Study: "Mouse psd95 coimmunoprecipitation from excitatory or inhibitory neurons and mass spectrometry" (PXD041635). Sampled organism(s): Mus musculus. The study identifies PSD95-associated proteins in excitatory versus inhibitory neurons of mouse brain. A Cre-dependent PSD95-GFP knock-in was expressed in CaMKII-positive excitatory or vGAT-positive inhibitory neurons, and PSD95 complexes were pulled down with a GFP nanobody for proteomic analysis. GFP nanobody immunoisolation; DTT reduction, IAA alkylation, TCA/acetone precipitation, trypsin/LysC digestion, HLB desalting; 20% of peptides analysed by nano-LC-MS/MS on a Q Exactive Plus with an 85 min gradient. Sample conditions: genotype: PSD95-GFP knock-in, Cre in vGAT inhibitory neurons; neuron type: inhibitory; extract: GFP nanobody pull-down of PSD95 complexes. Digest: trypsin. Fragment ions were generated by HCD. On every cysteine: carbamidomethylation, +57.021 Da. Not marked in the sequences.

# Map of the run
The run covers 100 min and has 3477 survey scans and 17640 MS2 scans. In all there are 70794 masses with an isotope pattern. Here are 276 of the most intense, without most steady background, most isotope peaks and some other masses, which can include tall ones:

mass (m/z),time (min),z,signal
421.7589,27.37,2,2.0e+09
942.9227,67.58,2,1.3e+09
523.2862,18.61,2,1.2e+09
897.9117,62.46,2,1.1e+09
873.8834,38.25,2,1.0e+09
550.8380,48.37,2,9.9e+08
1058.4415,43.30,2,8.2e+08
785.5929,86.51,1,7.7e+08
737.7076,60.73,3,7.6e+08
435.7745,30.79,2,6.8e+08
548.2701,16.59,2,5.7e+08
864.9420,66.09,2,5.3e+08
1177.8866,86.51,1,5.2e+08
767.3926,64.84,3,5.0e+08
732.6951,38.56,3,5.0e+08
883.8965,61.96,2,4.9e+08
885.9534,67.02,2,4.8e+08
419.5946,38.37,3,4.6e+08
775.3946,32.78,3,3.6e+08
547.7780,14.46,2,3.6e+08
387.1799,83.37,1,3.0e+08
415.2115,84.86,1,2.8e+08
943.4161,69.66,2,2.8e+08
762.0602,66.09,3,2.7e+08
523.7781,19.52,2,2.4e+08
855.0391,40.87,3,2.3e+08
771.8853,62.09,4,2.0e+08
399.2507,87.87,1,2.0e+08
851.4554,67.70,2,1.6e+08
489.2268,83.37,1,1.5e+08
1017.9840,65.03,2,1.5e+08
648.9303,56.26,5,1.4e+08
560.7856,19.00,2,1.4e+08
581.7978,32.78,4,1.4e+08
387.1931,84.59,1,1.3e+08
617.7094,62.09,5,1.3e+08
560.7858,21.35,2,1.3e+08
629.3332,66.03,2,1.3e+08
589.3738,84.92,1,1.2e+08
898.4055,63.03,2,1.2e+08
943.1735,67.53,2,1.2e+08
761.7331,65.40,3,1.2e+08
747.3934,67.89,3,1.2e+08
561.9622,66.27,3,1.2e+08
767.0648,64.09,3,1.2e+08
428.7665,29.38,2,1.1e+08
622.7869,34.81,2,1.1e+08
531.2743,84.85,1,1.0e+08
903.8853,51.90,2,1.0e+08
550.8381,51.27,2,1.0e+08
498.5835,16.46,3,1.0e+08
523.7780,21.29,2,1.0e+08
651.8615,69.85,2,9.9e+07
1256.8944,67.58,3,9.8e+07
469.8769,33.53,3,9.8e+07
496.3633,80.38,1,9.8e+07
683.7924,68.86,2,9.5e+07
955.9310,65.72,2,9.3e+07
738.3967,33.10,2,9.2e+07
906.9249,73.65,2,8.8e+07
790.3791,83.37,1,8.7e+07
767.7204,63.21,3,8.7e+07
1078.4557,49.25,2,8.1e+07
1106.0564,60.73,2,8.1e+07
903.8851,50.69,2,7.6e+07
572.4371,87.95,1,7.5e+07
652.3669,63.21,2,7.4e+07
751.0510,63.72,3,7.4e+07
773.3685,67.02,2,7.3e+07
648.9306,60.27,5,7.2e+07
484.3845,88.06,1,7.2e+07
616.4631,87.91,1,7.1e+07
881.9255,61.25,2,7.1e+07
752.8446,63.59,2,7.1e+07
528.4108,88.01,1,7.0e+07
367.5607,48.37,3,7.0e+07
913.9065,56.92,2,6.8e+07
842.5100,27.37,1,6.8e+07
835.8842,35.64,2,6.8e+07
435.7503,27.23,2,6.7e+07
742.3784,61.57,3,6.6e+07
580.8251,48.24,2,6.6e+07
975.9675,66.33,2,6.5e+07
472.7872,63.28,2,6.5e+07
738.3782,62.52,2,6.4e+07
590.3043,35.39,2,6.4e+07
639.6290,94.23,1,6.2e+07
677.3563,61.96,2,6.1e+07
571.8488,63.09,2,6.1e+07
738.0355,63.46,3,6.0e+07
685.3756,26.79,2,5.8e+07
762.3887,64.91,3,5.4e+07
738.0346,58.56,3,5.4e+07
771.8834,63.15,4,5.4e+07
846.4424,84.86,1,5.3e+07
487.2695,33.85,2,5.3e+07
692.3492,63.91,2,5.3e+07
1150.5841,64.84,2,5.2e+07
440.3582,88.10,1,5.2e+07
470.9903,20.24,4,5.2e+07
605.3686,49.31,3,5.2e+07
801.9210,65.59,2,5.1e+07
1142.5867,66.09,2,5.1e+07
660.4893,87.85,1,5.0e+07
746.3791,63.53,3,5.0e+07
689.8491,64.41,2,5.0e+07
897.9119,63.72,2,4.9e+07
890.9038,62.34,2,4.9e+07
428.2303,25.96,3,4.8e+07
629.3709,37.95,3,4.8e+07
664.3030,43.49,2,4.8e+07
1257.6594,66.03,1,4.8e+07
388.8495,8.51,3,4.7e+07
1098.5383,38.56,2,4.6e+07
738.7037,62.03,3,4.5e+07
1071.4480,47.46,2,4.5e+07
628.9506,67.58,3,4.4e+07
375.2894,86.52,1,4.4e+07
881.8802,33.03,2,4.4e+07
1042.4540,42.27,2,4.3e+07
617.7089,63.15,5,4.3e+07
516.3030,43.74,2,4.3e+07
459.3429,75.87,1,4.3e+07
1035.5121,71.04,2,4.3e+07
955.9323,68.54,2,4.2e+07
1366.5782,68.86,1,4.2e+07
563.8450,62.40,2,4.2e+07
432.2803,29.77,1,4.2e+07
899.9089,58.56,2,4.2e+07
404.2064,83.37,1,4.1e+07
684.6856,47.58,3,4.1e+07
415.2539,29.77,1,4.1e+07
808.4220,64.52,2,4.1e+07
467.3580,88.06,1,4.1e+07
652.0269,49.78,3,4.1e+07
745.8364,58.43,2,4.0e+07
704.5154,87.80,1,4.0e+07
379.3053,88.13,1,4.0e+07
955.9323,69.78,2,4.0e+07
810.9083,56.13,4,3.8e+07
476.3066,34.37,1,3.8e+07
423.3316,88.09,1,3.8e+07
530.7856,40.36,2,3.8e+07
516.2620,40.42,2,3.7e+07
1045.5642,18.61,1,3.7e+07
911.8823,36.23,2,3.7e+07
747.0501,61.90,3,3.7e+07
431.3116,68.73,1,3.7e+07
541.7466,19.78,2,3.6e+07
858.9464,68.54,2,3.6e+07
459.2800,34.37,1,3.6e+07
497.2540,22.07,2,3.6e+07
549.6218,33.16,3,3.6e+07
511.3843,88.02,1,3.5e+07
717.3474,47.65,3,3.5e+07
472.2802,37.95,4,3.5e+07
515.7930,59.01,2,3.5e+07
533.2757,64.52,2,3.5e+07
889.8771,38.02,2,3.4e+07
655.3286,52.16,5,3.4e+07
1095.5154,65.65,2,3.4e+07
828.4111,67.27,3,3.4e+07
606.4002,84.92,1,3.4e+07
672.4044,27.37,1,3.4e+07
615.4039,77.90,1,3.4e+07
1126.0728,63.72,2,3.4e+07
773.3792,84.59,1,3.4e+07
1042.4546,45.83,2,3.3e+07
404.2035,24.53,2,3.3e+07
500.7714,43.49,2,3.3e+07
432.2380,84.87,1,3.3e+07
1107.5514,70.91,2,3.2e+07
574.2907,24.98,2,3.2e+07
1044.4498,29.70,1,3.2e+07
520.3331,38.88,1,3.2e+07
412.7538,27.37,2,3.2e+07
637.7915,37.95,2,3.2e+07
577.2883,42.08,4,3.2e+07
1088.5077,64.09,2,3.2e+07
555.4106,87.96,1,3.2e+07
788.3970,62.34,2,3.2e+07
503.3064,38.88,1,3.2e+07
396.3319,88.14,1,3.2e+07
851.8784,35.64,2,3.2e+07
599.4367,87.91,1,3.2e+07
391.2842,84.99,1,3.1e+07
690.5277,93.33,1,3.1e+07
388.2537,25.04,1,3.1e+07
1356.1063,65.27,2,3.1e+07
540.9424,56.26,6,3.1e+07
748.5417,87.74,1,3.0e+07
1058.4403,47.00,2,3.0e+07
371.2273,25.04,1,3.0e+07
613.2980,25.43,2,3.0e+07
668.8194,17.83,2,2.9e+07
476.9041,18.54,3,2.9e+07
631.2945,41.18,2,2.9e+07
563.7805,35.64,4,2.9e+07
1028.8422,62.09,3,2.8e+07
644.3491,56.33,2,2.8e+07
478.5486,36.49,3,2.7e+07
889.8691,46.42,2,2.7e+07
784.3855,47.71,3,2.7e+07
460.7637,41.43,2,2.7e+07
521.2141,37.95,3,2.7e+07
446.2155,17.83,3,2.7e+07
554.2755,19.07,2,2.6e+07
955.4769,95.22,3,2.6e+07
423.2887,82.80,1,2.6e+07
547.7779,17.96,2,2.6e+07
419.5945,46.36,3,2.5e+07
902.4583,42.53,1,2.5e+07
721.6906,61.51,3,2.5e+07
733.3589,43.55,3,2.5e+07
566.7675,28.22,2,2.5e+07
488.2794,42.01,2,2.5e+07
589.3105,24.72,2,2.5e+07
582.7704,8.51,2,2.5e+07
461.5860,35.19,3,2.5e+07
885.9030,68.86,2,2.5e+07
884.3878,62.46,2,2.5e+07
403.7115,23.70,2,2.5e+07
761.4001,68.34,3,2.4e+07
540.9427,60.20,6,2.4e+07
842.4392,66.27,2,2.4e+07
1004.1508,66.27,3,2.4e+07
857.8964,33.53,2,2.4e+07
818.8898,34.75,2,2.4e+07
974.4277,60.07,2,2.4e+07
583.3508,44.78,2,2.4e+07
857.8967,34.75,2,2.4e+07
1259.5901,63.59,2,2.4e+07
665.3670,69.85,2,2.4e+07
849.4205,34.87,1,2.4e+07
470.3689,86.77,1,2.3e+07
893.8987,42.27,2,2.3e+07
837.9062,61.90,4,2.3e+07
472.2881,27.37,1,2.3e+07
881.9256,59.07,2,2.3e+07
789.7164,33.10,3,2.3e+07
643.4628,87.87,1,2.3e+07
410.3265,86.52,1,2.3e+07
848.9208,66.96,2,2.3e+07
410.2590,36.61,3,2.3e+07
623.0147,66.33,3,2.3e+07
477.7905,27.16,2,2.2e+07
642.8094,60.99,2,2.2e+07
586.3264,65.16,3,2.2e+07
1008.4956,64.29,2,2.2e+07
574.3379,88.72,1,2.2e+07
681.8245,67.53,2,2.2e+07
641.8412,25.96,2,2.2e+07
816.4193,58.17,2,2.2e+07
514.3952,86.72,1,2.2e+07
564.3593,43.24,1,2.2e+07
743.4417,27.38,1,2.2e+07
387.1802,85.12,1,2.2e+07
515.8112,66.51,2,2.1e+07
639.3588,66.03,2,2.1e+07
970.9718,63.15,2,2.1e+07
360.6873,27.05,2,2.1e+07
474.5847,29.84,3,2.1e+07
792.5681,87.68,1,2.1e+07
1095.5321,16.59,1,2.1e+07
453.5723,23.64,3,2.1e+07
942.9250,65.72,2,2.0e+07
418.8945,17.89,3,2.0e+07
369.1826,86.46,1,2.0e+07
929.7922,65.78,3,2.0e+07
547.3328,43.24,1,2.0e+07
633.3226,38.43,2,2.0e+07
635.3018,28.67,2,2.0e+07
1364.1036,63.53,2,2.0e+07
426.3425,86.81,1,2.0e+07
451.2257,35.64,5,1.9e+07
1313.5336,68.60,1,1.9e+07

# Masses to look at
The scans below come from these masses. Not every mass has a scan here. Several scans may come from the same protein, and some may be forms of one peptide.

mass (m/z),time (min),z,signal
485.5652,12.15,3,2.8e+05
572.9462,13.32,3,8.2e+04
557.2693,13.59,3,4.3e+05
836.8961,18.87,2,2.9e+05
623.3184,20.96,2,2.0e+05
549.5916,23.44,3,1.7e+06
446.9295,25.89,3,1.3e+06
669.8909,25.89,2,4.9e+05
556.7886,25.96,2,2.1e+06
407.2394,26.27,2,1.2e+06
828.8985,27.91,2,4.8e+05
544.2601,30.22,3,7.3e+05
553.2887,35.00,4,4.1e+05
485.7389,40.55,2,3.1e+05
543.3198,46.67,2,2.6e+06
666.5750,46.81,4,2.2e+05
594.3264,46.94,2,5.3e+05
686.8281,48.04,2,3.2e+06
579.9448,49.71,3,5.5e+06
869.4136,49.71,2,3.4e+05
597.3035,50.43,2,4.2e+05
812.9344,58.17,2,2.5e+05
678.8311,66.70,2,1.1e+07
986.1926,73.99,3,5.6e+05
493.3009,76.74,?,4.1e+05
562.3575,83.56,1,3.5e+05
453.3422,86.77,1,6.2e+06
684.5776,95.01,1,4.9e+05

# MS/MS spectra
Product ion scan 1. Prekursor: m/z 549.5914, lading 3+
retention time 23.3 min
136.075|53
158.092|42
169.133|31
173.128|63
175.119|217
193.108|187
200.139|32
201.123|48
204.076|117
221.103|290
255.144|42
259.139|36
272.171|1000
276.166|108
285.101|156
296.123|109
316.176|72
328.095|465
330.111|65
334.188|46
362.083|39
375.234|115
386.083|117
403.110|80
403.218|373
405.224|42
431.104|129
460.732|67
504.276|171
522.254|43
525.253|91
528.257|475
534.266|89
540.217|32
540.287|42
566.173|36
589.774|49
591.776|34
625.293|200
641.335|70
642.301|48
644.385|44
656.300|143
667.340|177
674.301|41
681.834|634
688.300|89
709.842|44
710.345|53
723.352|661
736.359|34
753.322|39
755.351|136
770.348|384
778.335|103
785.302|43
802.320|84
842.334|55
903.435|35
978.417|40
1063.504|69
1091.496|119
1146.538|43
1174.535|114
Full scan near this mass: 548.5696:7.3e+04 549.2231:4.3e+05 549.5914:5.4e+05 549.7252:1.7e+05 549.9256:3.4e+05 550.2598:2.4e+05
Best candidate: HM[Oxidation]LAEEDFTREPR
Assignment confidence: 0.99
Other contenders: nothing close
Protein: Disks large homolog 3 (Dlg3, P70175)
Interpreted peaks: 272.171 (y2); 723.352 (y12-CH4SO^2); 681.834 (y11^2); 528.257 (p-CH4SO^3); 403.218 (y6^2); 221.103 (b2-CH4SO); 175.119 (y1); 625.293 (y10^2); 285.101 (b2); 755.351 (y12^2); 778.335 (b7-CH4SO); 525.253 (y8^2); 534.266 (b5-CH4SO); 688.300 (b11^2); 641.335 (y5-NH3); 460.732 (y7^2); 842.334 (b7); 589.774 (y9^2); 334.188 (b3-CH4SO); 255.144 (y2-NH3); 540.287 (y4-NH3); 405.224 (b4-CH4SO); 158.092 (y1-NH3); 903.435 (y7-NH3)

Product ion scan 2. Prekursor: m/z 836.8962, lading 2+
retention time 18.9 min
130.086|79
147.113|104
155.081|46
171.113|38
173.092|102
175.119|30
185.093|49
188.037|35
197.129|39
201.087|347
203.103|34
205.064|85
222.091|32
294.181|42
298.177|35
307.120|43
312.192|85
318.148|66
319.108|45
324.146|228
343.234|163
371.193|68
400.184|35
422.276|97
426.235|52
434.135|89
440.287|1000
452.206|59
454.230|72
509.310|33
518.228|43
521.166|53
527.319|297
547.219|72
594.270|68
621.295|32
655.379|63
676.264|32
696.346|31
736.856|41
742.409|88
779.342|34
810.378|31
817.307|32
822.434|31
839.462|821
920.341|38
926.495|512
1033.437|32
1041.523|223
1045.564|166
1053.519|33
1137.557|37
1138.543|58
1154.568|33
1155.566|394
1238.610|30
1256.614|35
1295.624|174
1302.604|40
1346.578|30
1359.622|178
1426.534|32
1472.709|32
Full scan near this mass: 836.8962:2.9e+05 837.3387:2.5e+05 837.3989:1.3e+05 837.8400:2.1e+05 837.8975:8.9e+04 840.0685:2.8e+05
Best candidate: AELGM[Oxidation]NDSPSQSPPVK
Assignment confidence: 0.99
Other contenders: nothing close
Protein: Acetyl-coenzyme A synthetase, cytoplasmic (Acss2, Q9QXG4)
Interpreted peaks: 440.287 (y4); 839.462 (y8); 926.495 (y9); 1155.566 (y11); 201.087 (b2); 527.319 (y5); 1041.523 (y10); 1359.622 (y13); 1295.624 (y13-CH4SO); 343.234 (y3); 147.113 (y1); 173.092 (a2); 422.276 (y4-H2O); 434.135 (int GM[Oxidation]ND); 742.409 (y7); 205.064 (int GM[Oxidation]); 130.086 (y1-NH3); 454.230 (b5-CH4SO); 371.193 (b4); 318.148 (int LGM[Oxidation]); 655.379 (y6); 1138.543 (y11-NH3); 185.093 (int SP); 319.108 (int GM[Oxidation]N); 518.228 (b5); 294.181 (int PPV); 736.856 (y14^2); 1302.604 (y12); 197.129 (int PV); 171.113 (int LG); 1137.557 (y11-H2O); 400.184 (int SPSQ); 509.310 (y5-H2O); 1472.709 (y14); 817.307 (b8-NH3); 822.434 (y8-NH3); 1238.610 (y12-CH4SO)

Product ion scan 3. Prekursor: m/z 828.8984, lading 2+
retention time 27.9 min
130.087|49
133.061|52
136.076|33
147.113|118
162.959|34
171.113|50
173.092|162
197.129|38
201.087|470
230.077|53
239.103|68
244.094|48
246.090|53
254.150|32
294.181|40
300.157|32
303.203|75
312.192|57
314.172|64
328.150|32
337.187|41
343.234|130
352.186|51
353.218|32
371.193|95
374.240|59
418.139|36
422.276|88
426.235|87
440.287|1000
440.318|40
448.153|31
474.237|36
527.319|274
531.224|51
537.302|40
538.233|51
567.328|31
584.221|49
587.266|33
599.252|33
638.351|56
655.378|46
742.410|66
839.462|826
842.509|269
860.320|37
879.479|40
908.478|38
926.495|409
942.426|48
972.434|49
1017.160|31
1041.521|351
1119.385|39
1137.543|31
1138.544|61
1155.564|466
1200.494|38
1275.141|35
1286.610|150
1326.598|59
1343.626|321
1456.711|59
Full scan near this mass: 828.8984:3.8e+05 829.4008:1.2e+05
Relative to scan 2, the neutral mass is about 16.00 Da lighter. Recurring here: scan 2's y4, y5, y6, y7, y8, y9, y10 and y11. Moved by the same mass: that scan's y12 to 1286.610, y13 to 1343.626, y14 to 1456.711.
Best candidate: AELGMNDSPSQSPPVK
Assignment confidence: 0.99
Other contenders: nothing close
Protein: Acetyl-coenzyme A synthetase, cytoplasmic (Acss2, Q9QXG4)
Interpreted peaks: 440.287 (y4); 839.462 (y8); 201.087 (b2); 1155.564 (y11); 926.495 (y9); 1041.521 (y10); 1343.626 (y13); 527.319 (y5); 173.092 (a2); 1286.610 (y12); 343.234 (y3); 147.113 (y1); 371.193 (b4); 422.276 (y4-H2O); 742.410 (y7); 314.172 (b3); 1138.544 (y11-NH3); 1456.711 (y14); 1326.598 (y13-NH3); 638.351 (y6-NH3); 230.077 (int ND); 246.090 (int MN); 171.113 (int LG); 130.087 (y1-NH3); 655.378 (y6); 294.181 (int PPV); 908.478 (y9-H2O); 197.129 (int PV); 1200.494 (b12-NH3); 418.139 (int GMND); 599.252 (b6-NH3); 300.157 (int ELG); 448.153 (int MNDS)

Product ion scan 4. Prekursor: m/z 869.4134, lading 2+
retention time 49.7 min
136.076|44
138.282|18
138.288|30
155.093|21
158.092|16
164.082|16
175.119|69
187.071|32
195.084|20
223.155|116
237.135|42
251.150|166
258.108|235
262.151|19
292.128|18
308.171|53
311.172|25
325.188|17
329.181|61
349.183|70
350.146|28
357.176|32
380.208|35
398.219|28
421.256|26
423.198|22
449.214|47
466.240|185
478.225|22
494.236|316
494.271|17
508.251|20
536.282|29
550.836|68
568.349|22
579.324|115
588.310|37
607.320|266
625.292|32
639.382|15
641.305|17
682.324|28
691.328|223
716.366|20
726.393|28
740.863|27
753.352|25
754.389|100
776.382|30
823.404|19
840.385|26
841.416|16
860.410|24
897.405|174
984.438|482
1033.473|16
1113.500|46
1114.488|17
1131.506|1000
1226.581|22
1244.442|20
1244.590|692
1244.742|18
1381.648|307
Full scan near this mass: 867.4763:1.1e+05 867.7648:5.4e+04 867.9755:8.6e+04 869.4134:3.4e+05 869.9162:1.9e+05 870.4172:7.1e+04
Best candidate: ADAVHLFSGSQFESSR
Assignment confidence: 0.99
Other contenders: nothing close
Protein: Disintegrin and metalloproteinase domain-containing protein 22 (Adam22, Q9R1V6)
Interpreted peaks: 1131.506 (y10); 1244.590 (y11); 984.438 (y9); 494.236 (b5); 1381.648 (y12); 607.320 (b6); 258.108 (b3); 691.328 (y12^2); 466.240 (a5); 897.405 (y8); 251.150 (int HL); 223.155 (int HL-CO); 579.324 (a6); 754.389 (b7); 349.183 (y3); 175.119 (y1); 329.181 (a4); 308.171 (int AVH); 1113.500 (y10-H2O); 237.135 (int VH); 357.176 (b4); 625.292 (y5); 187.071 (b2); 776.382 (y14^2); 398.219 (int HLF); 726.393 (a7); 682.324 (y12-H2O^2); 740.863 (y13^2); 840.385 (y7); 421.256 (int AVHL); 753.352 (y6); 860.410 (p-H2O^2); 1226.581 (y11-H2O); 423.198 (int DAVH); 478.225 (y4); 262.151 (y2); 823.404 (b8-H2O); 292.128 (int FSG); 1114.488 (y10-NH3); 841.416 (b8); 158.092 (y1-NH3)

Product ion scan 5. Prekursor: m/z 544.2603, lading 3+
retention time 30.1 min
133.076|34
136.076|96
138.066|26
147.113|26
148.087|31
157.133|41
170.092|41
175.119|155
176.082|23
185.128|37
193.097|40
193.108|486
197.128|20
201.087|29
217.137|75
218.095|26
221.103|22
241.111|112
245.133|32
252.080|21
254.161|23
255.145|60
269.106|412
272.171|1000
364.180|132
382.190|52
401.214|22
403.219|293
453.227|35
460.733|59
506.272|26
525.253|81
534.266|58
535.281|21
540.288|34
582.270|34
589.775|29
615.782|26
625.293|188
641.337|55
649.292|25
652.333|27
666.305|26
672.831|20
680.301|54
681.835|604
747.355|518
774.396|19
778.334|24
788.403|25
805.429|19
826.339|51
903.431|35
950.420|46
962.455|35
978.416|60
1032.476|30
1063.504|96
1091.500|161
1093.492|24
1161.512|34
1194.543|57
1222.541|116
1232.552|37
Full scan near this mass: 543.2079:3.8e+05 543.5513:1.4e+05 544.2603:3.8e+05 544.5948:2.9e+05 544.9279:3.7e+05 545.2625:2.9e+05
Against scan 1, this peptide measures about 15.99 Da lighter. Shared peaks include that scan's y1, y2, y6^2, y7^2, y8^2, y9^2, y10^2 and y11^2. Moved by the same mass, divided by the ion's charge: that scan's b2 to 269.106, b7 to 826.339, b11^2 to 680.301, y12^2 to 747.355.
Best candidate: HMLAEEDFTREPR
Assignment confidence: 0.99
Other contenders: nothing close
Protein: Disks large homolog 3 (Dlg3, P70175)
Interpreted peaks: 272.171 (y2); 681.835 (y11^2); 747.355 (y12^2); 269.106 (b2); 403.219 (y6^2); 625.293 (y10^2); 175.119 (y1); 364.180 (b3-H2O); 241.111 (a2); 525.253 (y8^2); 217.137 (int ML-CO); 255.145 (y2-NH3); 460.733 (y7^2); 534.266 (int FTRE); 641.337 (y5-NH3); 680.301 (b11^2); 382.190 (b3); 826.339 (b7); 157.133 (int LA-CO); 1232.552 (y10-NH3); 185.128 (int LA); 453.227 (b4); 903.431 (y7-NH3); 540.288 (y4-NH3); 1161.512 (y9-NH3); 582.270 (b5); 245.133 (int ML); 1032.476 (y8-NH3); 201.087 (int AE); 589.775 (y9^2); 615.782 (b10^2); 788.403 (y6-NH3); 254.161 (y2-H2O); 401.214 (y3); 672.831 (y11-H2O^2); 805.429 (y6)

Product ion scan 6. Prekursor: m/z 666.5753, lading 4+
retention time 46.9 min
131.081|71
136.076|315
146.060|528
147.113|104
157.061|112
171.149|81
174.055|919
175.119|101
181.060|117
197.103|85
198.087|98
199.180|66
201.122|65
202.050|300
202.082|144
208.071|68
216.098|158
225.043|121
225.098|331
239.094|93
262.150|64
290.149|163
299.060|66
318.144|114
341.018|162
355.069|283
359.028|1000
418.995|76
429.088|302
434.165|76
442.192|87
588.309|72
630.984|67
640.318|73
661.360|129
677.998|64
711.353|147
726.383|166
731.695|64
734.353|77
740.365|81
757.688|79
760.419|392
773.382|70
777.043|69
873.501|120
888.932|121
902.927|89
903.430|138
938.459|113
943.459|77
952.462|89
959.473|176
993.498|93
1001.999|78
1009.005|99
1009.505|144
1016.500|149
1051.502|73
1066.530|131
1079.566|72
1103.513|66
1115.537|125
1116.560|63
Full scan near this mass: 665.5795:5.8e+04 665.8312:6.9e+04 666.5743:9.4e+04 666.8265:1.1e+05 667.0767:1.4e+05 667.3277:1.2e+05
Best candidate: no reliable match

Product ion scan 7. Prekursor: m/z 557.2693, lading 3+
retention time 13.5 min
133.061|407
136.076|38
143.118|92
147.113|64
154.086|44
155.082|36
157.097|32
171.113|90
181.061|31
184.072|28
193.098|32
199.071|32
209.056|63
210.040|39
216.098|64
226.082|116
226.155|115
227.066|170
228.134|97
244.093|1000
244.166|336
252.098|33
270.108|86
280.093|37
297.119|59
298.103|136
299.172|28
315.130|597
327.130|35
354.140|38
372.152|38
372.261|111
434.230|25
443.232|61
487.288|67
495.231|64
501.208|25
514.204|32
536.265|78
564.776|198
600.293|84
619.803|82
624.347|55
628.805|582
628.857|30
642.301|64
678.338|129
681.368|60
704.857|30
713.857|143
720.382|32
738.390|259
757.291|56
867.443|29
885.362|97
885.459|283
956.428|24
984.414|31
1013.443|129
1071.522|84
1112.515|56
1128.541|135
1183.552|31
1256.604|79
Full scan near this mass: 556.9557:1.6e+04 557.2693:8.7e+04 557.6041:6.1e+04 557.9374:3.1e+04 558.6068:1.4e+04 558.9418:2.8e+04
Best candidate: DQAVGAGGEFGGHDKPK
Assignment confidence: 0.99
Other contenders: nothing close
Protein: Vesicular inhibitory amino acid transporter (Slc32a1, O35633)
Interpreted peaks: 244.093 (b2); 315.130 (b3); 628.805 (y13^2); 244.166 (y2); 885.459 (y8); 738.390 (y7); 564.776 (y11^2); 227.066 (b2-NH3); 713.857 (y15^2); 298.103 (b3-NH3); 1128.541 (y11); 678.338 (y14^2); 226.082 (b2-H2O); 226.155 (y2-H2O); 372.261 (y3); 228.134 (int AVG); 143.118 (int AV-CO); 171.113 (int AV); 600.293 (y12^2); 1071.522 (y10); 619.803 (y13-H2O^2); 1256.604 (y13); 536.265 (y10^2); 487.288 (y4); 147.113 (y1); 216.098 (a2); 443.232 (y8^2); 681.368 (y6); 297.119 (b3-H2O); 624.347 (y5); 157.097 (int VG); 720.382 (y7-H2O); 704.857 (y15-H2O^2); 867.443 (y8-H2O); 299.172 (int QAV); 434.230 (y8-H2O^2)

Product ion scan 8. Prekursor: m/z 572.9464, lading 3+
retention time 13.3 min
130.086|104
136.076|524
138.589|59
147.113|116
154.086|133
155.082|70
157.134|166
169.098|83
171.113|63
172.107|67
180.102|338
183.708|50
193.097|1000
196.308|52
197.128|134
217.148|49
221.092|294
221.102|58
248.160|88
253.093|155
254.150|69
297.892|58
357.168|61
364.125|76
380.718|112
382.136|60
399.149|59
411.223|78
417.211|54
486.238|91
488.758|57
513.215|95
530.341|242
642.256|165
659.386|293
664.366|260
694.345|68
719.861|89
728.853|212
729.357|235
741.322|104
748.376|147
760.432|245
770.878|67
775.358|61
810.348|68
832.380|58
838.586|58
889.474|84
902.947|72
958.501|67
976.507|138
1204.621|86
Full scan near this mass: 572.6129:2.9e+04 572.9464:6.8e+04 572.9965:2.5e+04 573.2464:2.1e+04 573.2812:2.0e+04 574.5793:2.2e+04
Best candidate: IM[Oxidation]HDEVSETENIRK
Assignment confidence: 0.99
Other contenders: nothing close
Protein: Ras-specific guanine nucleotide-releasing factor 1 (Rasgrf1, P27671)
Interpreted peaks: 659.386 (y5); 760.432 (y6); 530.341 (y4); 729.357 (y12^2 isotope); 728.853 (y12^2); 642.256 (b5); 976.507 (y8); 197.128 (b2-CH4SO); 147.113 (y1); 380.718 (y6^2); 130.086 (y1-NH3); 741.322 (b6); 513.215 (b4); 486.238 (y12^3); 1204.621 (y10); 889.474 (y7); 364.125 (int HDE-H2O); 810.348 (b7-H2O); 958.501 (y8-H2O); 382.136 (int HDE); 488.758 (y8^2)

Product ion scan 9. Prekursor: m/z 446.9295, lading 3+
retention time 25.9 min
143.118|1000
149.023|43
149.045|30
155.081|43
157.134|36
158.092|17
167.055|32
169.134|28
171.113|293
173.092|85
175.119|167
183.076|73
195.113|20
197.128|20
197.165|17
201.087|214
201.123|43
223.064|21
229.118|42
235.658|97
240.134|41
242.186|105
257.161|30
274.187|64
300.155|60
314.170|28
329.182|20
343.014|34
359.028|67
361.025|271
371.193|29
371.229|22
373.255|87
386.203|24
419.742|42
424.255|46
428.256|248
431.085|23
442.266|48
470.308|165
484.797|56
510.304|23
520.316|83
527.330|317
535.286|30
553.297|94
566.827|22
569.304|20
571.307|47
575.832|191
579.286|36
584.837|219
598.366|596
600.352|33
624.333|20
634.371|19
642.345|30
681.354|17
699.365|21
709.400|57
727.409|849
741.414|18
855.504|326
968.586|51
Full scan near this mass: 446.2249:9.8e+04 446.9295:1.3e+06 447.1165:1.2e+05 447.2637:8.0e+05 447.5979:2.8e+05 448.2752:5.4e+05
Best candidate: AVEALKEAGPVVR
Assignment confidence: 0.99
Other contenders: nothing close
Protein: Disks large homolog 3 (Dlg3, P70175)
Interpreted peaks: 143.118 (a2); 727.409 (y7); 598.366 (y6); 855.504 (y8); 527.330 (y5); 171.113 (b2); 428.256 (y8^2); 584.837 (y11^2); 201.087 (int EA); 575.832 (y11-H2O^2); 175.119 (y1); 470.308 (y4); 242.186 (int LK); 235.658 (y4^2); 373.255 (y3); 173.092 (int EA-CO); 520.316 (y10^2); 183.076 (int EA-H2O); 274.187 (y2); 300.155 (b3); 709.400 (y7-H2O); 484.797 (y9^2); 968.586 (y9); 442.266 (int EALK); 201.123 (int VE-CO); 155.081 (int GP); 419.742 (y8-NH3^2); 229.118 (int VE); 257.161 (y2-NH3); 371.193 (b4); 314.170 (int EAL); 169.134 (int PV-CO); 386.203 (int KEAG); 510.304 (y5-NH3); 371.229 (int LKE); 197.128 (int PV); 329.182 (int KEA); 634.371 (y12^2); 741.414 (b7); 158.092 (y1-NH3)

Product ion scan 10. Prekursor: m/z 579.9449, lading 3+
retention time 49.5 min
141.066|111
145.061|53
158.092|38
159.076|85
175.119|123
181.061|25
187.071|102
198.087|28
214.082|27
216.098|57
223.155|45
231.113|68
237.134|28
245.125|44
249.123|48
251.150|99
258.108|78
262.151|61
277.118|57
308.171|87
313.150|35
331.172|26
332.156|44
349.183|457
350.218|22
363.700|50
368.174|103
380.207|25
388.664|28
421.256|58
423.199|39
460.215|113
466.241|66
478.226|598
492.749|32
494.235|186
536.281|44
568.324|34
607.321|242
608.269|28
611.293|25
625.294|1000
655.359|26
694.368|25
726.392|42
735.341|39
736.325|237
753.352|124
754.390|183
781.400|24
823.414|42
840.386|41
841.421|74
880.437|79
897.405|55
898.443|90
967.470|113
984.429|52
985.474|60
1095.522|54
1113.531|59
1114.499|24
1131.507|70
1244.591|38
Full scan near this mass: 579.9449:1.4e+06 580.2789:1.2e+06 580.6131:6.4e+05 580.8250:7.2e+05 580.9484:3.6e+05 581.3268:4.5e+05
Same neutral mass as scan 4, in a different charge state and at about the same time. Shared peaks include scan 4's y4, y5, y6, y7, y8, y9, y10 and y11.
Best candidate: ADAVHLFSGSQFESSR
Assignment confidence: 0.99
Other contenders: nothing close
Protein: Disintegrin and metalloproteinase domain-containing protein 22 (Adam22, Q9R1V6)
Interpreted peaks: 625.294 (y5); 478.226 (y4); 349.183 (y3); 607.321 (b6); 736.325 (y6-NH3); 494.235 (b5); 754.390 (b7); 753.352 (y6); 175.119 (y1); 460.215 (y4-H2O); 967.470 (b10-H2O); 368.174 (y6-H2O^2); 187.071 (b2); 251.150 (int HL); 898.443 (b9); 308.171 (int AVH); 159.076 (a2); 880.437 (b9-H2O); 258.108 (b3); 841.421 (b8); 1131.507 (y10); 466.241 (a5); 262.151 (y2); 985.474 (b10); 1113.531 (b11); 421.256 (int AVHL); 216.098 (int SQ); 277.118 (int FE); 897.405 (y8); 1095.522 (b11-H2O); 145.061 (int SG); 984.429 (y9); 249.123 (int FE-CO); 223.155 (int HL-CO); 332.156 (y3-NH3); 245.125 (y2-NH3); 726.392 (a7); 823.414 (b8-H2O); 840.386 (y7); 735.341 (y6-H2O); 423.199 (int DAVH); 1244.591 (y11); 158.092 (y1-NH3); 313.150 (y5^2); 198.087 (int SQ-H2O); 237.134 (int VH); 608.269 (y5-NH3); 331.172 (y3-H2O); 350.218 (int VHL)

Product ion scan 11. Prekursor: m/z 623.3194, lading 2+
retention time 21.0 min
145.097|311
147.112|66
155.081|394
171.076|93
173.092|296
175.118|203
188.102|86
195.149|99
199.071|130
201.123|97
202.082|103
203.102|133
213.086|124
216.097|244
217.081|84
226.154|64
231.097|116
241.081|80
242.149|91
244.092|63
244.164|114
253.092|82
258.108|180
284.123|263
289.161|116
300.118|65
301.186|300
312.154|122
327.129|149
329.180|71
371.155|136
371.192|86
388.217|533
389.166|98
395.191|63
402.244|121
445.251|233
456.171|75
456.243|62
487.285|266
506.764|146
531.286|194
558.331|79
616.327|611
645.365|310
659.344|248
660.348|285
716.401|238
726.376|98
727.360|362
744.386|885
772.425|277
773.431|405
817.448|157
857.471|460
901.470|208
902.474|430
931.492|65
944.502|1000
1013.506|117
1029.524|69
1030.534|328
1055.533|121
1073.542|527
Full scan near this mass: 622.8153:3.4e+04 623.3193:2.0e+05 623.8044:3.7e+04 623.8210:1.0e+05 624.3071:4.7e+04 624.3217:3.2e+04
Best candidate: ATESLQEVSGPK
Assignment confidence: 0.99
Other contenders: nothing close
Protein: Oxidation resistance protein 1 (Oxr1, Q4KMM3)
Interpreted peaks: 944.502 (y9); 744.386 (y7); 616.327 (y6); 388.217 (y4); 1073.542 (y10); 857.471 (y8); 155.081 (b2-H2O); 727.360 (y7-NH3); 145.097 (a2); 301.186 (y3); 173.092 (b2); 487.285 (y5); 284.123 (b3-H2O); 258.108 (int QE); 371.155 (b4-H2O); 203.102 (int TE-CO); 199.071 (int ES-H2O); 213.086 (int TE-H2O); 1055.533 (y10-H2O); 231.097 (int TE); 244.164 (y2); 726.376 (y7-H2O); 389.166 (b4); 201.123 (int SL); 242.149 (int LQ); 371.192 (y4-NH3); 217.081 (int ES); 329.180 (int SLQ); 147.112 (y1); 226.154 (y2-H2O)

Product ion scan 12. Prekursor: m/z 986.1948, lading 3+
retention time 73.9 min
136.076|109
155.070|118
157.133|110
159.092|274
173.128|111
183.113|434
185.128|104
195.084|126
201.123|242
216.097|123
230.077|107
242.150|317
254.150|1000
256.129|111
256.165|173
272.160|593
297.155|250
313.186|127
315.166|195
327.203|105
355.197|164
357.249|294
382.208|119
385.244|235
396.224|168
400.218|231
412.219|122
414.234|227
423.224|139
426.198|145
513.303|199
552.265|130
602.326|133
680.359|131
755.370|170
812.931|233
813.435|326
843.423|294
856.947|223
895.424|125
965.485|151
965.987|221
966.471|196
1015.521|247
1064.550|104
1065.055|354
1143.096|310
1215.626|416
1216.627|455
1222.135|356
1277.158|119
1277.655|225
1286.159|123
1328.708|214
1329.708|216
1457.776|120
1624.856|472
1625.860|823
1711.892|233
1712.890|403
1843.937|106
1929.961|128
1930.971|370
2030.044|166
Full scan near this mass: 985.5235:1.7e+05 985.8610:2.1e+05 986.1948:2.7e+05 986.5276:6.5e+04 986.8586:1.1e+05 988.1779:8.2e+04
Best candidate: unassigned

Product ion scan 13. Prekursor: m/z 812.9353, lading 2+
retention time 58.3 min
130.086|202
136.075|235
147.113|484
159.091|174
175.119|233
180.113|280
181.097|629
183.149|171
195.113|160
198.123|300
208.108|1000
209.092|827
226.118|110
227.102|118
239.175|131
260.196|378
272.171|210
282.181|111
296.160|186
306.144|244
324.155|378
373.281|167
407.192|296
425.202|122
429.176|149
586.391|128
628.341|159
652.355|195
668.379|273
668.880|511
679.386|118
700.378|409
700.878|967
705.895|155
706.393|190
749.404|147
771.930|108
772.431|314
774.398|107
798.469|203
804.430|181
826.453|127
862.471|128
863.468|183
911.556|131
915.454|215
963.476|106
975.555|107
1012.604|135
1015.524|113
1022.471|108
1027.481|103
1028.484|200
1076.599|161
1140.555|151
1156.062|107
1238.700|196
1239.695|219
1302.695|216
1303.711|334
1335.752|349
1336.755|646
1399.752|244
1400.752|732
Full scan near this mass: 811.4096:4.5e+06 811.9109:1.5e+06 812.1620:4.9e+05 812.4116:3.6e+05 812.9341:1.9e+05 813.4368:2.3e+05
Best candidate: QPPPETIM[Oxidation]EVNLLK
Assignment confidence: 0.99
Other contenders: nothing close
Protein: Disks large homolog 3 (Dlg3, P70175)
Interpreted peaks: 208.108 (b2-H2O); 209.092 (b2-NH3); 147.113 (y1); 700.378 (y12^2); 260.196 (y2); 324.155 (int PPE); 1335.752 (y12-CH4SO); 198.123 (a2); 668.379 (y12-CH4SO^2); 1399.752 (y12); 306.144 (b3-NH3); 1239.695 (y11-CH4SO isotope); 1302.695 (y11); 798.469 (y7-CH4SO); 130.086 (y1-NH3); 1238.700 (y11-CH4SO); 373.281 (y3); 1076.599 (y9); 1012.604 (y9-CH4SO); 911.556 (y8-CH4SO); 862.471 (y7); 586.391 (y5); 425.202 (int PPET); 226.118 (b2); 975.555 (y8)

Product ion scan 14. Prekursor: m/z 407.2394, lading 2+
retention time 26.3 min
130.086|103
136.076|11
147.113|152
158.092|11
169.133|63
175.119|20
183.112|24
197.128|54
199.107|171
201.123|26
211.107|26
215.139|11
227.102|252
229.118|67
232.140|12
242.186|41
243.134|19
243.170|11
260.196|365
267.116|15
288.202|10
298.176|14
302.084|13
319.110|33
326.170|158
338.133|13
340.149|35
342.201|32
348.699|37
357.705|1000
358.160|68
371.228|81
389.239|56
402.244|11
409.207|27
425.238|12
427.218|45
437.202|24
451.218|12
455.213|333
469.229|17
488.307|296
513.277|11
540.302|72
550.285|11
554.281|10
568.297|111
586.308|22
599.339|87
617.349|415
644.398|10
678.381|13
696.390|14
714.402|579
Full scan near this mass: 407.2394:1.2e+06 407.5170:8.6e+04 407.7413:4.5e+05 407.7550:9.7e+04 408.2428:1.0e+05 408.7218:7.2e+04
Best candidate: VPEVELK
Assignment confidence: 0.99
Other contenders: nothing close
Protein: Putative adenosylhomocysteinase 3 (Ahcyl2, Q68FL4)
Interpreted peaks: 357.705 (y6^2); 714.402 (y6); 617.349 (y5); 260.196 (y2); 455.213 (int PEVE); 488.307 (y4); 227.102 (int PE); 199.107 (int PE-CO); 326.170 (b3); 147.113 (y1); 568.297 (int PEVEL); 130.086 (y1-NH3); 599.339 (y5-H2O); 371.228 (y3-H2O); 358.160 (int EVE); 229.118 (int EV); 169.133 (a2); 389.239 (y3); 197.128 (b2); 242.186 (y2-H2O); 348.699 (y6-H2O^2); 340.149 (int EVE-H2O); 342.201 (int VEL); 211.107 (int EV-H2O); 201.123 (int EV-CO); 243.134 (int EL); 298.176 (a3); 696.390 (y6-H2O); 425.238 (b4); 243.170 (y2-NH3); 215.139 (int EL-CO); 554.281 (b5)

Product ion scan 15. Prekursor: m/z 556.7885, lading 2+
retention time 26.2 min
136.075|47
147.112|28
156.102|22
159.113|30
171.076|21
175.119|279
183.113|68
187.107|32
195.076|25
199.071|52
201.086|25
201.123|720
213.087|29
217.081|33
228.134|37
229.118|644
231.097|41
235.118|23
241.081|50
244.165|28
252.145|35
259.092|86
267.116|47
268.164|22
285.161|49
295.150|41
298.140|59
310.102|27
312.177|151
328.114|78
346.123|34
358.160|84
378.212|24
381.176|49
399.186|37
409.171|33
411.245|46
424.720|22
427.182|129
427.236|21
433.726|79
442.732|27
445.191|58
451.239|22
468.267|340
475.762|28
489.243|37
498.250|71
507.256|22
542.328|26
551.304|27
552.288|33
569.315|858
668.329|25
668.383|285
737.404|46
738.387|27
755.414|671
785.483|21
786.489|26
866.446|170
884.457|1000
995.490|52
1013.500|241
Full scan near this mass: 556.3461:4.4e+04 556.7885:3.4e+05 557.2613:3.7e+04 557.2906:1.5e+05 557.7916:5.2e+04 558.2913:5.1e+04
Best candidate: not identified

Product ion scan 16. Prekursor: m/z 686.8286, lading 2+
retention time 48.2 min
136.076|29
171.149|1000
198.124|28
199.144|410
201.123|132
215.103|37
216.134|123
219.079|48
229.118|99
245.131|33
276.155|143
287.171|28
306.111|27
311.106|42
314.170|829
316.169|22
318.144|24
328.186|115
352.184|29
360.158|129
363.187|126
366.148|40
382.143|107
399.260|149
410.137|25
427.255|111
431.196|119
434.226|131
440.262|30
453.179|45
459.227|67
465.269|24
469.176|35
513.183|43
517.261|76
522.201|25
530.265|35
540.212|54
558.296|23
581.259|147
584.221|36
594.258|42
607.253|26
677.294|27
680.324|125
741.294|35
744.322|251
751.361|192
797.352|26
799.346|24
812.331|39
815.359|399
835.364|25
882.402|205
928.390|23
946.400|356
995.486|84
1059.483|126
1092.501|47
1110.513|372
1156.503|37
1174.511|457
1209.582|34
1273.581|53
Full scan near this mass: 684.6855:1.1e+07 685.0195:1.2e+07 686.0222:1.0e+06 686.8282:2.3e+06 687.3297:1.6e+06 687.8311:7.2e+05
Best candidate: VVDLMAYM[Oxidation]ASKE
Assignment confidence: 0.99
Other contenders: nothing close
Protein: Glyceraldehyde-3-phosphate dehydrogenase (Gapdh, P16858)
Interpreted peaks: 171.149 (a2); 314.170 (b3); 1174.511 (y10); 199.144 (b2); 815.359 (y7); 1110.513 (y10-CH4SO); 946.400 (y8); 744.322 (y6); 882.402 (y8-CH4SO); 751.361 (y7-CH4SO); 399.260 (a4); 581.259 (y5); 276.155 (y2); 201.123 (int DL-CO); 434.226 (y4); 360.158 (int DLM); 1059.483 (y9); 363.187 (y3); 680.324 (y6-CH4SO); 216.134 (int SK); 431.196 (int DLMA); 328.186 (int VDL); 427.255 (b4); 382.143 (int AYM[Oxidation]); 229.118 (int DL); 995.486 (y9-CH4SO); 517.261 (y5-CH4SO); 459.227 (int VDLM); 1273.581 (y11); 219.079 (int M[Oxidation]A); 453.179 (int AYM[Oxidation]A); 513.183 (int MAYM[Oxidation]); 311.106 (int YM[Oxidation]); 366.148 (int MAY); 1156.503 (y10-H2O); 215.103 (int VD); 469.176 (int YM[Oxidation]AS); 1209.582 (y11-CH4SO); 245.131 (int LM); 136.076 (imm(Y)); 287.171 (int ASK); 198.124 (int SK-H2O); 306.111 (int M[Oxidation]AS); 797.352 (y7-H2O); 558.296 (b5); 928.390 (y8-H2O); 316.169 (int LMA)

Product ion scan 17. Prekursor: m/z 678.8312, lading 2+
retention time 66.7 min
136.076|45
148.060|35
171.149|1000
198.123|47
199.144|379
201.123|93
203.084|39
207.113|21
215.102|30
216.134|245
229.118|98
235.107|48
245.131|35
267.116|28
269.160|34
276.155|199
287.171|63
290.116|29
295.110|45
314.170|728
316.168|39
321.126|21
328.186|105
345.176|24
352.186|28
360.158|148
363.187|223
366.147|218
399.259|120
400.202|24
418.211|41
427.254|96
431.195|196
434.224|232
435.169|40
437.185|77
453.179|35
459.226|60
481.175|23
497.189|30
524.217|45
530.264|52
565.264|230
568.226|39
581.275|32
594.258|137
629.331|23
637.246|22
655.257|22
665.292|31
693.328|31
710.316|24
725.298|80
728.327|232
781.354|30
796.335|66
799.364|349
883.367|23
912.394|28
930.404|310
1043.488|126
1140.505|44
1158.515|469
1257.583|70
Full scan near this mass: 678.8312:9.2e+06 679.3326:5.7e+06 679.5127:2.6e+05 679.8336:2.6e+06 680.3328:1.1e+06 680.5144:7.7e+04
Compared with scan 16, this peptide measures about 15.99 Da lighter. Recurring here: that scan's b2, b3, b4, y2, y3 and y4. Moved by the same mass: scan 16's y5 to 565.264, y6 to 728.327, y7 to 799.364, y8 to 930.404, y9 to 1043.488.
Best candidate: VVDLMAYMASKE
Assignment confidence: 0.99
Other contenders: nothing close
Protein: Glyceraldehyde-3-phosphate dehydrogenase (Gapdh, P16858)
Interpreted peaks: 171.149 (a2); 314.170 (b3); 1158.515 (y10); 199.144 (b2); 799.364 (y7); 930.404 (y8); 216.134 (int SK); 728.327 (y6); 434.224 (y4); 565.264 (y5); 363.187 (y3); 366.147 (int MAY); 276.155 (y2); 431.195 (int DLMA); 360.158 (int DLM); 1043.488 (y9); 399.259 (a4); 328.186 (int VDL); 229.118 (int DL); 427.254 (b4); 201.123 (int DL-CO); 437.185 (int AYMA); 1257.583 (y11); 287.171 (int ASK); 459.226 (int VDLM); 235.107 (int AY); 198.123 (int SK-H2O); 136.076 (imm(Y)); 295.110 (int YM); 1140.505 (y10-H2O); 418.211 (int MASK); 316.168 (int LMA); 203.084 (int MA); 148.060 (y1); 453.179 (int YMAS); 245.131 (int LM); 269.160 (int ASK-H2O); 781.354 (y7-H2O); 497.189 (int MAYM); 215.102 (int VD); 290.116 (int MAS); 912.394 (y8-H2O); 267.116 (int YM-CO); 710.316 (y6-H2O); 345.176 (y3-H2O); 629.331 (b6); 207.113 (int AY-CO)

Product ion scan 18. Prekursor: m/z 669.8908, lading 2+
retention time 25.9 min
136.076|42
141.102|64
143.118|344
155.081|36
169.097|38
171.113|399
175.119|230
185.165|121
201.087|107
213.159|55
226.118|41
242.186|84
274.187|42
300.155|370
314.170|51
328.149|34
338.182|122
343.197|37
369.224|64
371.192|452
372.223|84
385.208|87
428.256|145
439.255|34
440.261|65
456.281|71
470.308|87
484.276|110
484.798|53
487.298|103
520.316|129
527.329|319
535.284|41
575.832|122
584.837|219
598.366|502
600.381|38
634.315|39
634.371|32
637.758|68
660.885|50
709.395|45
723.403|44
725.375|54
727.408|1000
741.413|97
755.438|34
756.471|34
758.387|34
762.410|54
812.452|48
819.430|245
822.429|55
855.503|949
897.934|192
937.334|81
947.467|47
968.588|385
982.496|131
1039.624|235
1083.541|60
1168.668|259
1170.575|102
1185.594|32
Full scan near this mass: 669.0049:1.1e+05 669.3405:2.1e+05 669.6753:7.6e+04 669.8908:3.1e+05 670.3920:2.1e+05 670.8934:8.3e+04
The same neutral mass as scan 9, at another charge and at about the same time. Shared peaks include that scan's y7, y8, y8^2, y9, y9^2, y10^2, y11^2 and y12^2.
Best candidate: AVEALKEAGPVVR
Assignment confidence: 0.99
Other contenders: nothing close
Protein: Disks large homolog 3 (Dlg3, P70175)
Interpreted peaks: 727.408 (y7); 855.503 (y8); 598.366 (y6); 371.192 (b4); 171.113 (b2); 968.588 (y9); 300.155 (b3); 143.118 (a2); 527.329 (y5); 1168.668 (y11); 1039.624 (y10); 175.119 (y1); 584.837 (y11^2); 428.256 (y8^2); 520.316 (y10^2); 575.832 (y11-H2O^2); 484.276 (b5); 201.087 (int EA); 741.413 (b7); 470.308 (y4); 242.186 (int LK); 456.281 (a5); 484.798 (y9^2); 314.170 (int EAL); 660.885 (p-H2O^2); 812.452 (b8); 709.395 (y7-H2O); 723.403 (b7-H2O); 274.187 (y2); 226.118 (int AGP); 343.197 (a4); 155.081 (int GP); 634.371 (y12^2)
Looks chimeric with: APSTYGGGLSVSSR (2+), giving 169.097 (b2); 535.284 (y5); 762.410 (y8); 819.430 (y9); 982.496 (y10); 1083.541 (y11); 1170.575 (y12)

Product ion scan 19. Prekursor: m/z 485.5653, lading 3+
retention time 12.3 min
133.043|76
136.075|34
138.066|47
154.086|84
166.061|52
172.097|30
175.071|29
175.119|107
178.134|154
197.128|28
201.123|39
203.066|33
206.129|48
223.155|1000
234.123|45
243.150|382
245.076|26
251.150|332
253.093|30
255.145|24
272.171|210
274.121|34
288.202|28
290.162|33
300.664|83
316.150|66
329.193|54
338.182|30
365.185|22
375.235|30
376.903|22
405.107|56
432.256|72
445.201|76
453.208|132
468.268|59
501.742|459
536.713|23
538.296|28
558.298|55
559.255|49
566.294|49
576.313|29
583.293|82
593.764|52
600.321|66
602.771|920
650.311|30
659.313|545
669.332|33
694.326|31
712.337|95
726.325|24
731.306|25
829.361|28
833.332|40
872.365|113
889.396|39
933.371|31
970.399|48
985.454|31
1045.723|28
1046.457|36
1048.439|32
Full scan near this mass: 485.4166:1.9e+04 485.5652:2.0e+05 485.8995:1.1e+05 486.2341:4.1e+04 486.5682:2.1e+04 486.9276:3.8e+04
Best candidate: HISDICEN[Deamidated]GRPR
Assignment confidence: 0.99
Other contenders: nothing close
Protein: Disintegrin and metalloproteinase domain-containing protein 22 (Adam22, Q9R1V6)
Interpreted peaks: 223.155 (a2); 602.771 (y10^2); 659.313 (y11^2); 501.742 (y8^2); 243.150 (y4^2); 251.150 (b2); 272.171 (y2); 453.208 (b4); 872.365 (y7-NH3); 175.119 (y1); 712.337 (y6-NH3); 300.664 (y5^2); 583.293 (y5-NH3); 133.043 (imm(C(cam))); 445.201 (y7^2); 316.150 (int ISD); 600.321 (y5); 468.268 (y4-NH3); 405.107 (int CEN[Deamidated]); 593.764 (y10-H2O^2); 566.294 (b5); 559.255 (y9^2); 206.129 (y3-NH3^2); 970.399 (b8); 889.396 (y7); 201.123 (int IS); 274.121 (int IC); 203.066 (int SD); 985.454 (y8-NH3); 338.182 (b3); 650.311 (y11-H2O^2); 175.071 (int SD-CO); 538.296 (a5); 245.076 (int EN[Deamidated]); 726.325 (b6); 255.145 (y2-NH3); 365.185 (y6^2)

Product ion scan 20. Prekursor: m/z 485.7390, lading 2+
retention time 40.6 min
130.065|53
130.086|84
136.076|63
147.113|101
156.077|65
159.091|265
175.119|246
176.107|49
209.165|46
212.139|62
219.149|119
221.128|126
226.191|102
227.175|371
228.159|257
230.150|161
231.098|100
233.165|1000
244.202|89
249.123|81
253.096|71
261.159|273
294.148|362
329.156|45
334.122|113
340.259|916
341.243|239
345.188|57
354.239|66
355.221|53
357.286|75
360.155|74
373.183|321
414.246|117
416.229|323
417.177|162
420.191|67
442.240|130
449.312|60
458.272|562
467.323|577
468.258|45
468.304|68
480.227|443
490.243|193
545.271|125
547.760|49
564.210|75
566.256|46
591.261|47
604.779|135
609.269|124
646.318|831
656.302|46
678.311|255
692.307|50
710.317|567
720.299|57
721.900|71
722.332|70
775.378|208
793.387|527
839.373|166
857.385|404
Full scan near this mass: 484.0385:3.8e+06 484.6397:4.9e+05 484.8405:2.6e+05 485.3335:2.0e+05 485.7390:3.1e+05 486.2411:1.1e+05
Best candidate: IFTEWM[Oxidation]K
Assignment confidence: 0.99
Other contenders: nothing close
Protein: Acetyl-coenzyme A synthetase, cytoplasmic (Acss2, Q9QXG4)
Interpreted peaks: 233.165 (a2); 646.318 (y5-CH4SO); 710.317 (y5); 793.387 (y6-CH4SO); 480.227 (y3); 857.385 (y6); 294.148 (y2); 416.229 (y3-CH4SO); 261.159 (b2); 159.091 (imm(W)); 839.373 (y6-H2O); 417.177 (int TEW); 230.150 (y2-CH4SO); 545.271 (y4-CH4SO); 609.269 (y4); 147.113 (y1); 130.086 (y1-NH3); 564.210 (int TEWM[Oxidation]); 420.191 (y6-H2O^2); 692.307 (y5-H2O); 591.261 (y4-H2O)

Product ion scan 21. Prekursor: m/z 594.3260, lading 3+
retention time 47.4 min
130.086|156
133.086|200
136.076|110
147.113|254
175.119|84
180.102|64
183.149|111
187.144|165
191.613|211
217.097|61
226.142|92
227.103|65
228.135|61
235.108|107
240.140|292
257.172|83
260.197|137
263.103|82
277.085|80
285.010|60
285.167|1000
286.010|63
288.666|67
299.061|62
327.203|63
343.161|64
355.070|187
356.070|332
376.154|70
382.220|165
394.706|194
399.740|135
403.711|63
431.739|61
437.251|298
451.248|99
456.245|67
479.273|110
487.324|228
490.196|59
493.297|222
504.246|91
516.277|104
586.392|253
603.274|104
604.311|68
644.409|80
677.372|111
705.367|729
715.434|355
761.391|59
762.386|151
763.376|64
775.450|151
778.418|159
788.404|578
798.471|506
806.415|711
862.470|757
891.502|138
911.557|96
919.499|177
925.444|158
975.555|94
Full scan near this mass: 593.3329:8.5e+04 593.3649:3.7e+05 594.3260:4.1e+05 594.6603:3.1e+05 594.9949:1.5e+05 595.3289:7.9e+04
Relative to scan 13, this peptide measures about 156.10 Da heavier. The peaks in common include that scan's y1, y2, y5, y7 and y8. Shifted by that mass: scan 13's b2 to 382.220 (b3 here).
Best candidate: RQPPPETIM[Oxidation]EVNLLK
Assignment confidence: 0.99
Other contenders: nothing close
Protein: Disks large homolog 3 (Dlg3, P70175)
Interpreted peaks: 285.167 (b2); 862.470 (y7); 705.367 (b6); 806.415 (b7); 788.404 (b7-H2O); 798.471 (y7-CH4SO); 715.434 (y6); 240.140 (b4^2); 147.113 (y1); 586.392 (y5); 487.324 (y4); 191.613 (b3^2); 394.706 (b7-H2O^2); 919.499 (b8); 382.220 (b3); 187.144 (y3^2); 778.418 (a7); 130.086 (y1-NH3); 891.502 (a8); 260.197 (y2); 399.740 (y7-CH4SO^2); 677.372 (a6); 479.273 (b4); 451.248 (b8-H2O^2); 911.557 (y8-CH4SO); 975.555 (y8); 257.172 (a2); 277.085 (int M[Oxidation]E); 376.154 (int M[Oxidation]EV); 456.245 (int EVNL); 288.666 (b5^2); 227.103 (int PE); 343.161 (int EVN); 403.711 (b7^2); 327.203 (int VNL); 228.135 (int NL); 431.739 (y7^2); 761.391 (b13^2); 490.196 (int M[Oxidation]EVN)

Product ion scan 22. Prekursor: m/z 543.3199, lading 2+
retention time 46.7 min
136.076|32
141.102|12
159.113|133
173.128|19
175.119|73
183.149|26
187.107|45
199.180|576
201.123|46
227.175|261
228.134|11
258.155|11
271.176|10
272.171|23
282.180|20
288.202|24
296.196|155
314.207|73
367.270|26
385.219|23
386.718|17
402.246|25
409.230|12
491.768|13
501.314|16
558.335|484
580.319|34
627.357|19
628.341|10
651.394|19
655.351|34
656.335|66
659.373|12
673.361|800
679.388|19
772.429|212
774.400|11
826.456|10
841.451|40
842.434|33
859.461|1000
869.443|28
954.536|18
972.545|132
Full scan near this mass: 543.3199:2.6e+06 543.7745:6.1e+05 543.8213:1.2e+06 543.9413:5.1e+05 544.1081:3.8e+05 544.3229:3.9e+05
Best candidate: ILSVN[Deamidated]GVNLR
Assignment confidence: 0.99
Other contenders: nothing close
Protein: Disks large homolog 3 (Dlg3, P70175)
Interpreted peaks: 859.461 (y8); 673.361 (y6); 199.180 (a2); 558.335 (y5); 227.175 (b2); 772.429 (y7); 296.196 (b3-H2O); 159.113 (int SV-CO); 972.545 (y9); 314.207 (b3); 175.119 (y1); 656.335 (y6-NH3); 201.123 (int LS); 187.107 (int SV); 841.451 (y8-H2O); 842.434 (y8-NH3); 402.246 (y3); 288.202 (y2); 385.219 (y3-NH3); 173.128 (int LS-CO); 954.536 (y9-H2O); 386.718 (y7^2); 501.314 (y4); 228.134 (int NL); 271.176 (y2-NH3)

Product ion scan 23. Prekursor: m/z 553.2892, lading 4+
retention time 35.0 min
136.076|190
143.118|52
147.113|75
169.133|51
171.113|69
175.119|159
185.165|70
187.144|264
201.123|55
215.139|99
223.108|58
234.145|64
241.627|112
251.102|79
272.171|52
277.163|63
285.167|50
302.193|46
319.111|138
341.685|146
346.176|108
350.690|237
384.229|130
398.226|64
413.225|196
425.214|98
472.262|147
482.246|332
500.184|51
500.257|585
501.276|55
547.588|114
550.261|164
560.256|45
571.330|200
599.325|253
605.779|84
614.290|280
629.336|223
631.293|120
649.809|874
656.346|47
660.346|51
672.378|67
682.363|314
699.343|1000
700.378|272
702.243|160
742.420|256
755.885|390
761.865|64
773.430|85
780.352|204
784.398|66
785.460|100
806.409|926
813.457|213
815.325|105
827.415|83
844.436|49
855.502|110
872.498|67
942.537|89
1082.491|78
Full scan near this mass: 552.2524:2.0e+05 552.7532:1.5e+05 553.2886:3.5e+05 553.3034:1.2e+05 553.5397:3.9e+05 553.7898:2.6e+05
Best candidate: RAGQSVTIVAQYRPEEYSR
Assignment confidence: 0.99
Other contenders: nothing close
Protein: Disks large homolog 3 (Dlg3, P70175)
Interpreted peaks: 699.343 (y11^2); 806.409 (y13^2); 649.809 (y10^2); 500.257 (b5); 755.885 (y12^2); 482.246 (b5-H2O); 682.363 (b7-H2O); 614.290 (y9^2); 700.378 (b7); 187.144 (int TI-CO); 599.325 (b6); 350.690 (b7^2); 629.336 (b12-NH3^2); 813.457 (b8); 780.352 (y6); 571.330 (a6); 413.225 (b4); 136.076 (imm(Y)); 550.261 (y8^2); 175.119 (y1); 472.262 (a5); 341.685 (b7-H2O^2); 241.627 (b5-H2O^2); 785.460 (a8); 215.139 (int TI); 425.214 (y3); 605.779 (y9-NH3^2); 251.102 (int YS); 1082.491 (y8-NH3); 171.113 (int VA); 672.378 (a7); 398.226 (b8-H2O^2); 223.108 (int YS-CO); 201.123 (int VT); 143.118 (int VA-CO); 285.167 (b3)

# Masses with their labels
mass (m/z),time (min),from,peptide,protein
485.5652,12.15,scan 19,HISDICEN[Deamidated]GRPR,Adam22
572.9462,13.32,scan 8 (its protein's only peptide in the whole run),IM[Oxidation]HDEVSETENIRK,Rasgrf1 (rests on one peptide)
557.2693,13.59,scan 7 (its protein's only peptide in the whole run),DQAVGAGGEFGGHDKPK,Slc32a1 (rests on one peptide)
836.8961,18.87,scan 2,AELGM[Oxidation]NDSPSQSPPVK,Acss2
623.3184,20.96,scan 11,ATESLQEVSGPK,Oxr1
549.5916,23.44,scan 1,HM[Oxidation]LAEEDFTREPR,Dlg3
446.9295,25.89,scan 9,AVEALKEAGPVVR,Dlg3
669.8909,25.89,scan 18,AVEALKEAGPVVR,Dlg3
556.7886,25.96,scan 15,unknown,-
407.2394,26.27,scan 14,VPEVELK,Ahcyl2
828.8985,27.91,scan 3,AELGMNDSPSQSPPVK,Acss2
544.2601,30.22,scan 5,HMLAEEDFTREPR,Dlg3
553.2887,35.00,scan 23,RAGQSVTIVAQYRPEEYSR,Dlg3
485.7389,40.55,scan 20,IFTEWM[Oxidation]K,Acss2
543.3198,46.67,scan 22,ILSVN[Deamidated]GVNLR,Dlg3
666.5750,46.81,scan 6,unknown,-
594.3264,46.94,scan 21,RQPPPETIM[Oxidation]EVNLLK,Dlg3
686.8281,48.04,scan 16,VVDLMAYM[Oxidation]ASKE,Gapdh
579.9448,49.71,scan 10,ADAVHLFSGSQFESSR,Adam22
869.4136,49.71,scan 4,ADAVHLFSGSQFESSR,Adam22
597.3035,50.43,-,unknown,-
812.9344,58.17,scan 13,QPPPETIM[Oxidation]EVNLLK,Dlg3
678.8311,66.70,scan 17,VVDLMAYMASKE,Gapdh
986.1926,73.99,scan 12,unknown,-
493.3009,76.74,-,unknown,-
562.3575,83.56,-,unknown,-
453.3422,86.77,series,"likely a PEG-type polymer or detergent, in a series 44.026 Da apart in neutral mass",-
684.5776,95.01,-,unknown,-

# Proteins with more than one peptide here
- Scans 1, 5, 9, 13, 18, 21, 22 and 23: 6 peptides of Disks large homolog 3 (Dlg3, P70175). These scans cover residues 217-229, 235-249, 391-403, 450-459 and 472-490 of its 849 residues.
- Scans 2, 3 and 20: 2 peptides of Acetyl-coenzyme A synthetase, cytoplasmic (Acss2, Q9QXG4). These scans cover residues 91-97 and 256-271 of its 701 residues.
- Scans 4, 10 and 19: 2 peptides of Disintegrin and metalloproteinase domain-containing protein 22 (Adam22, Q9R1V6). These scans cover residues 322-337 and 818-829 of its 904 residues.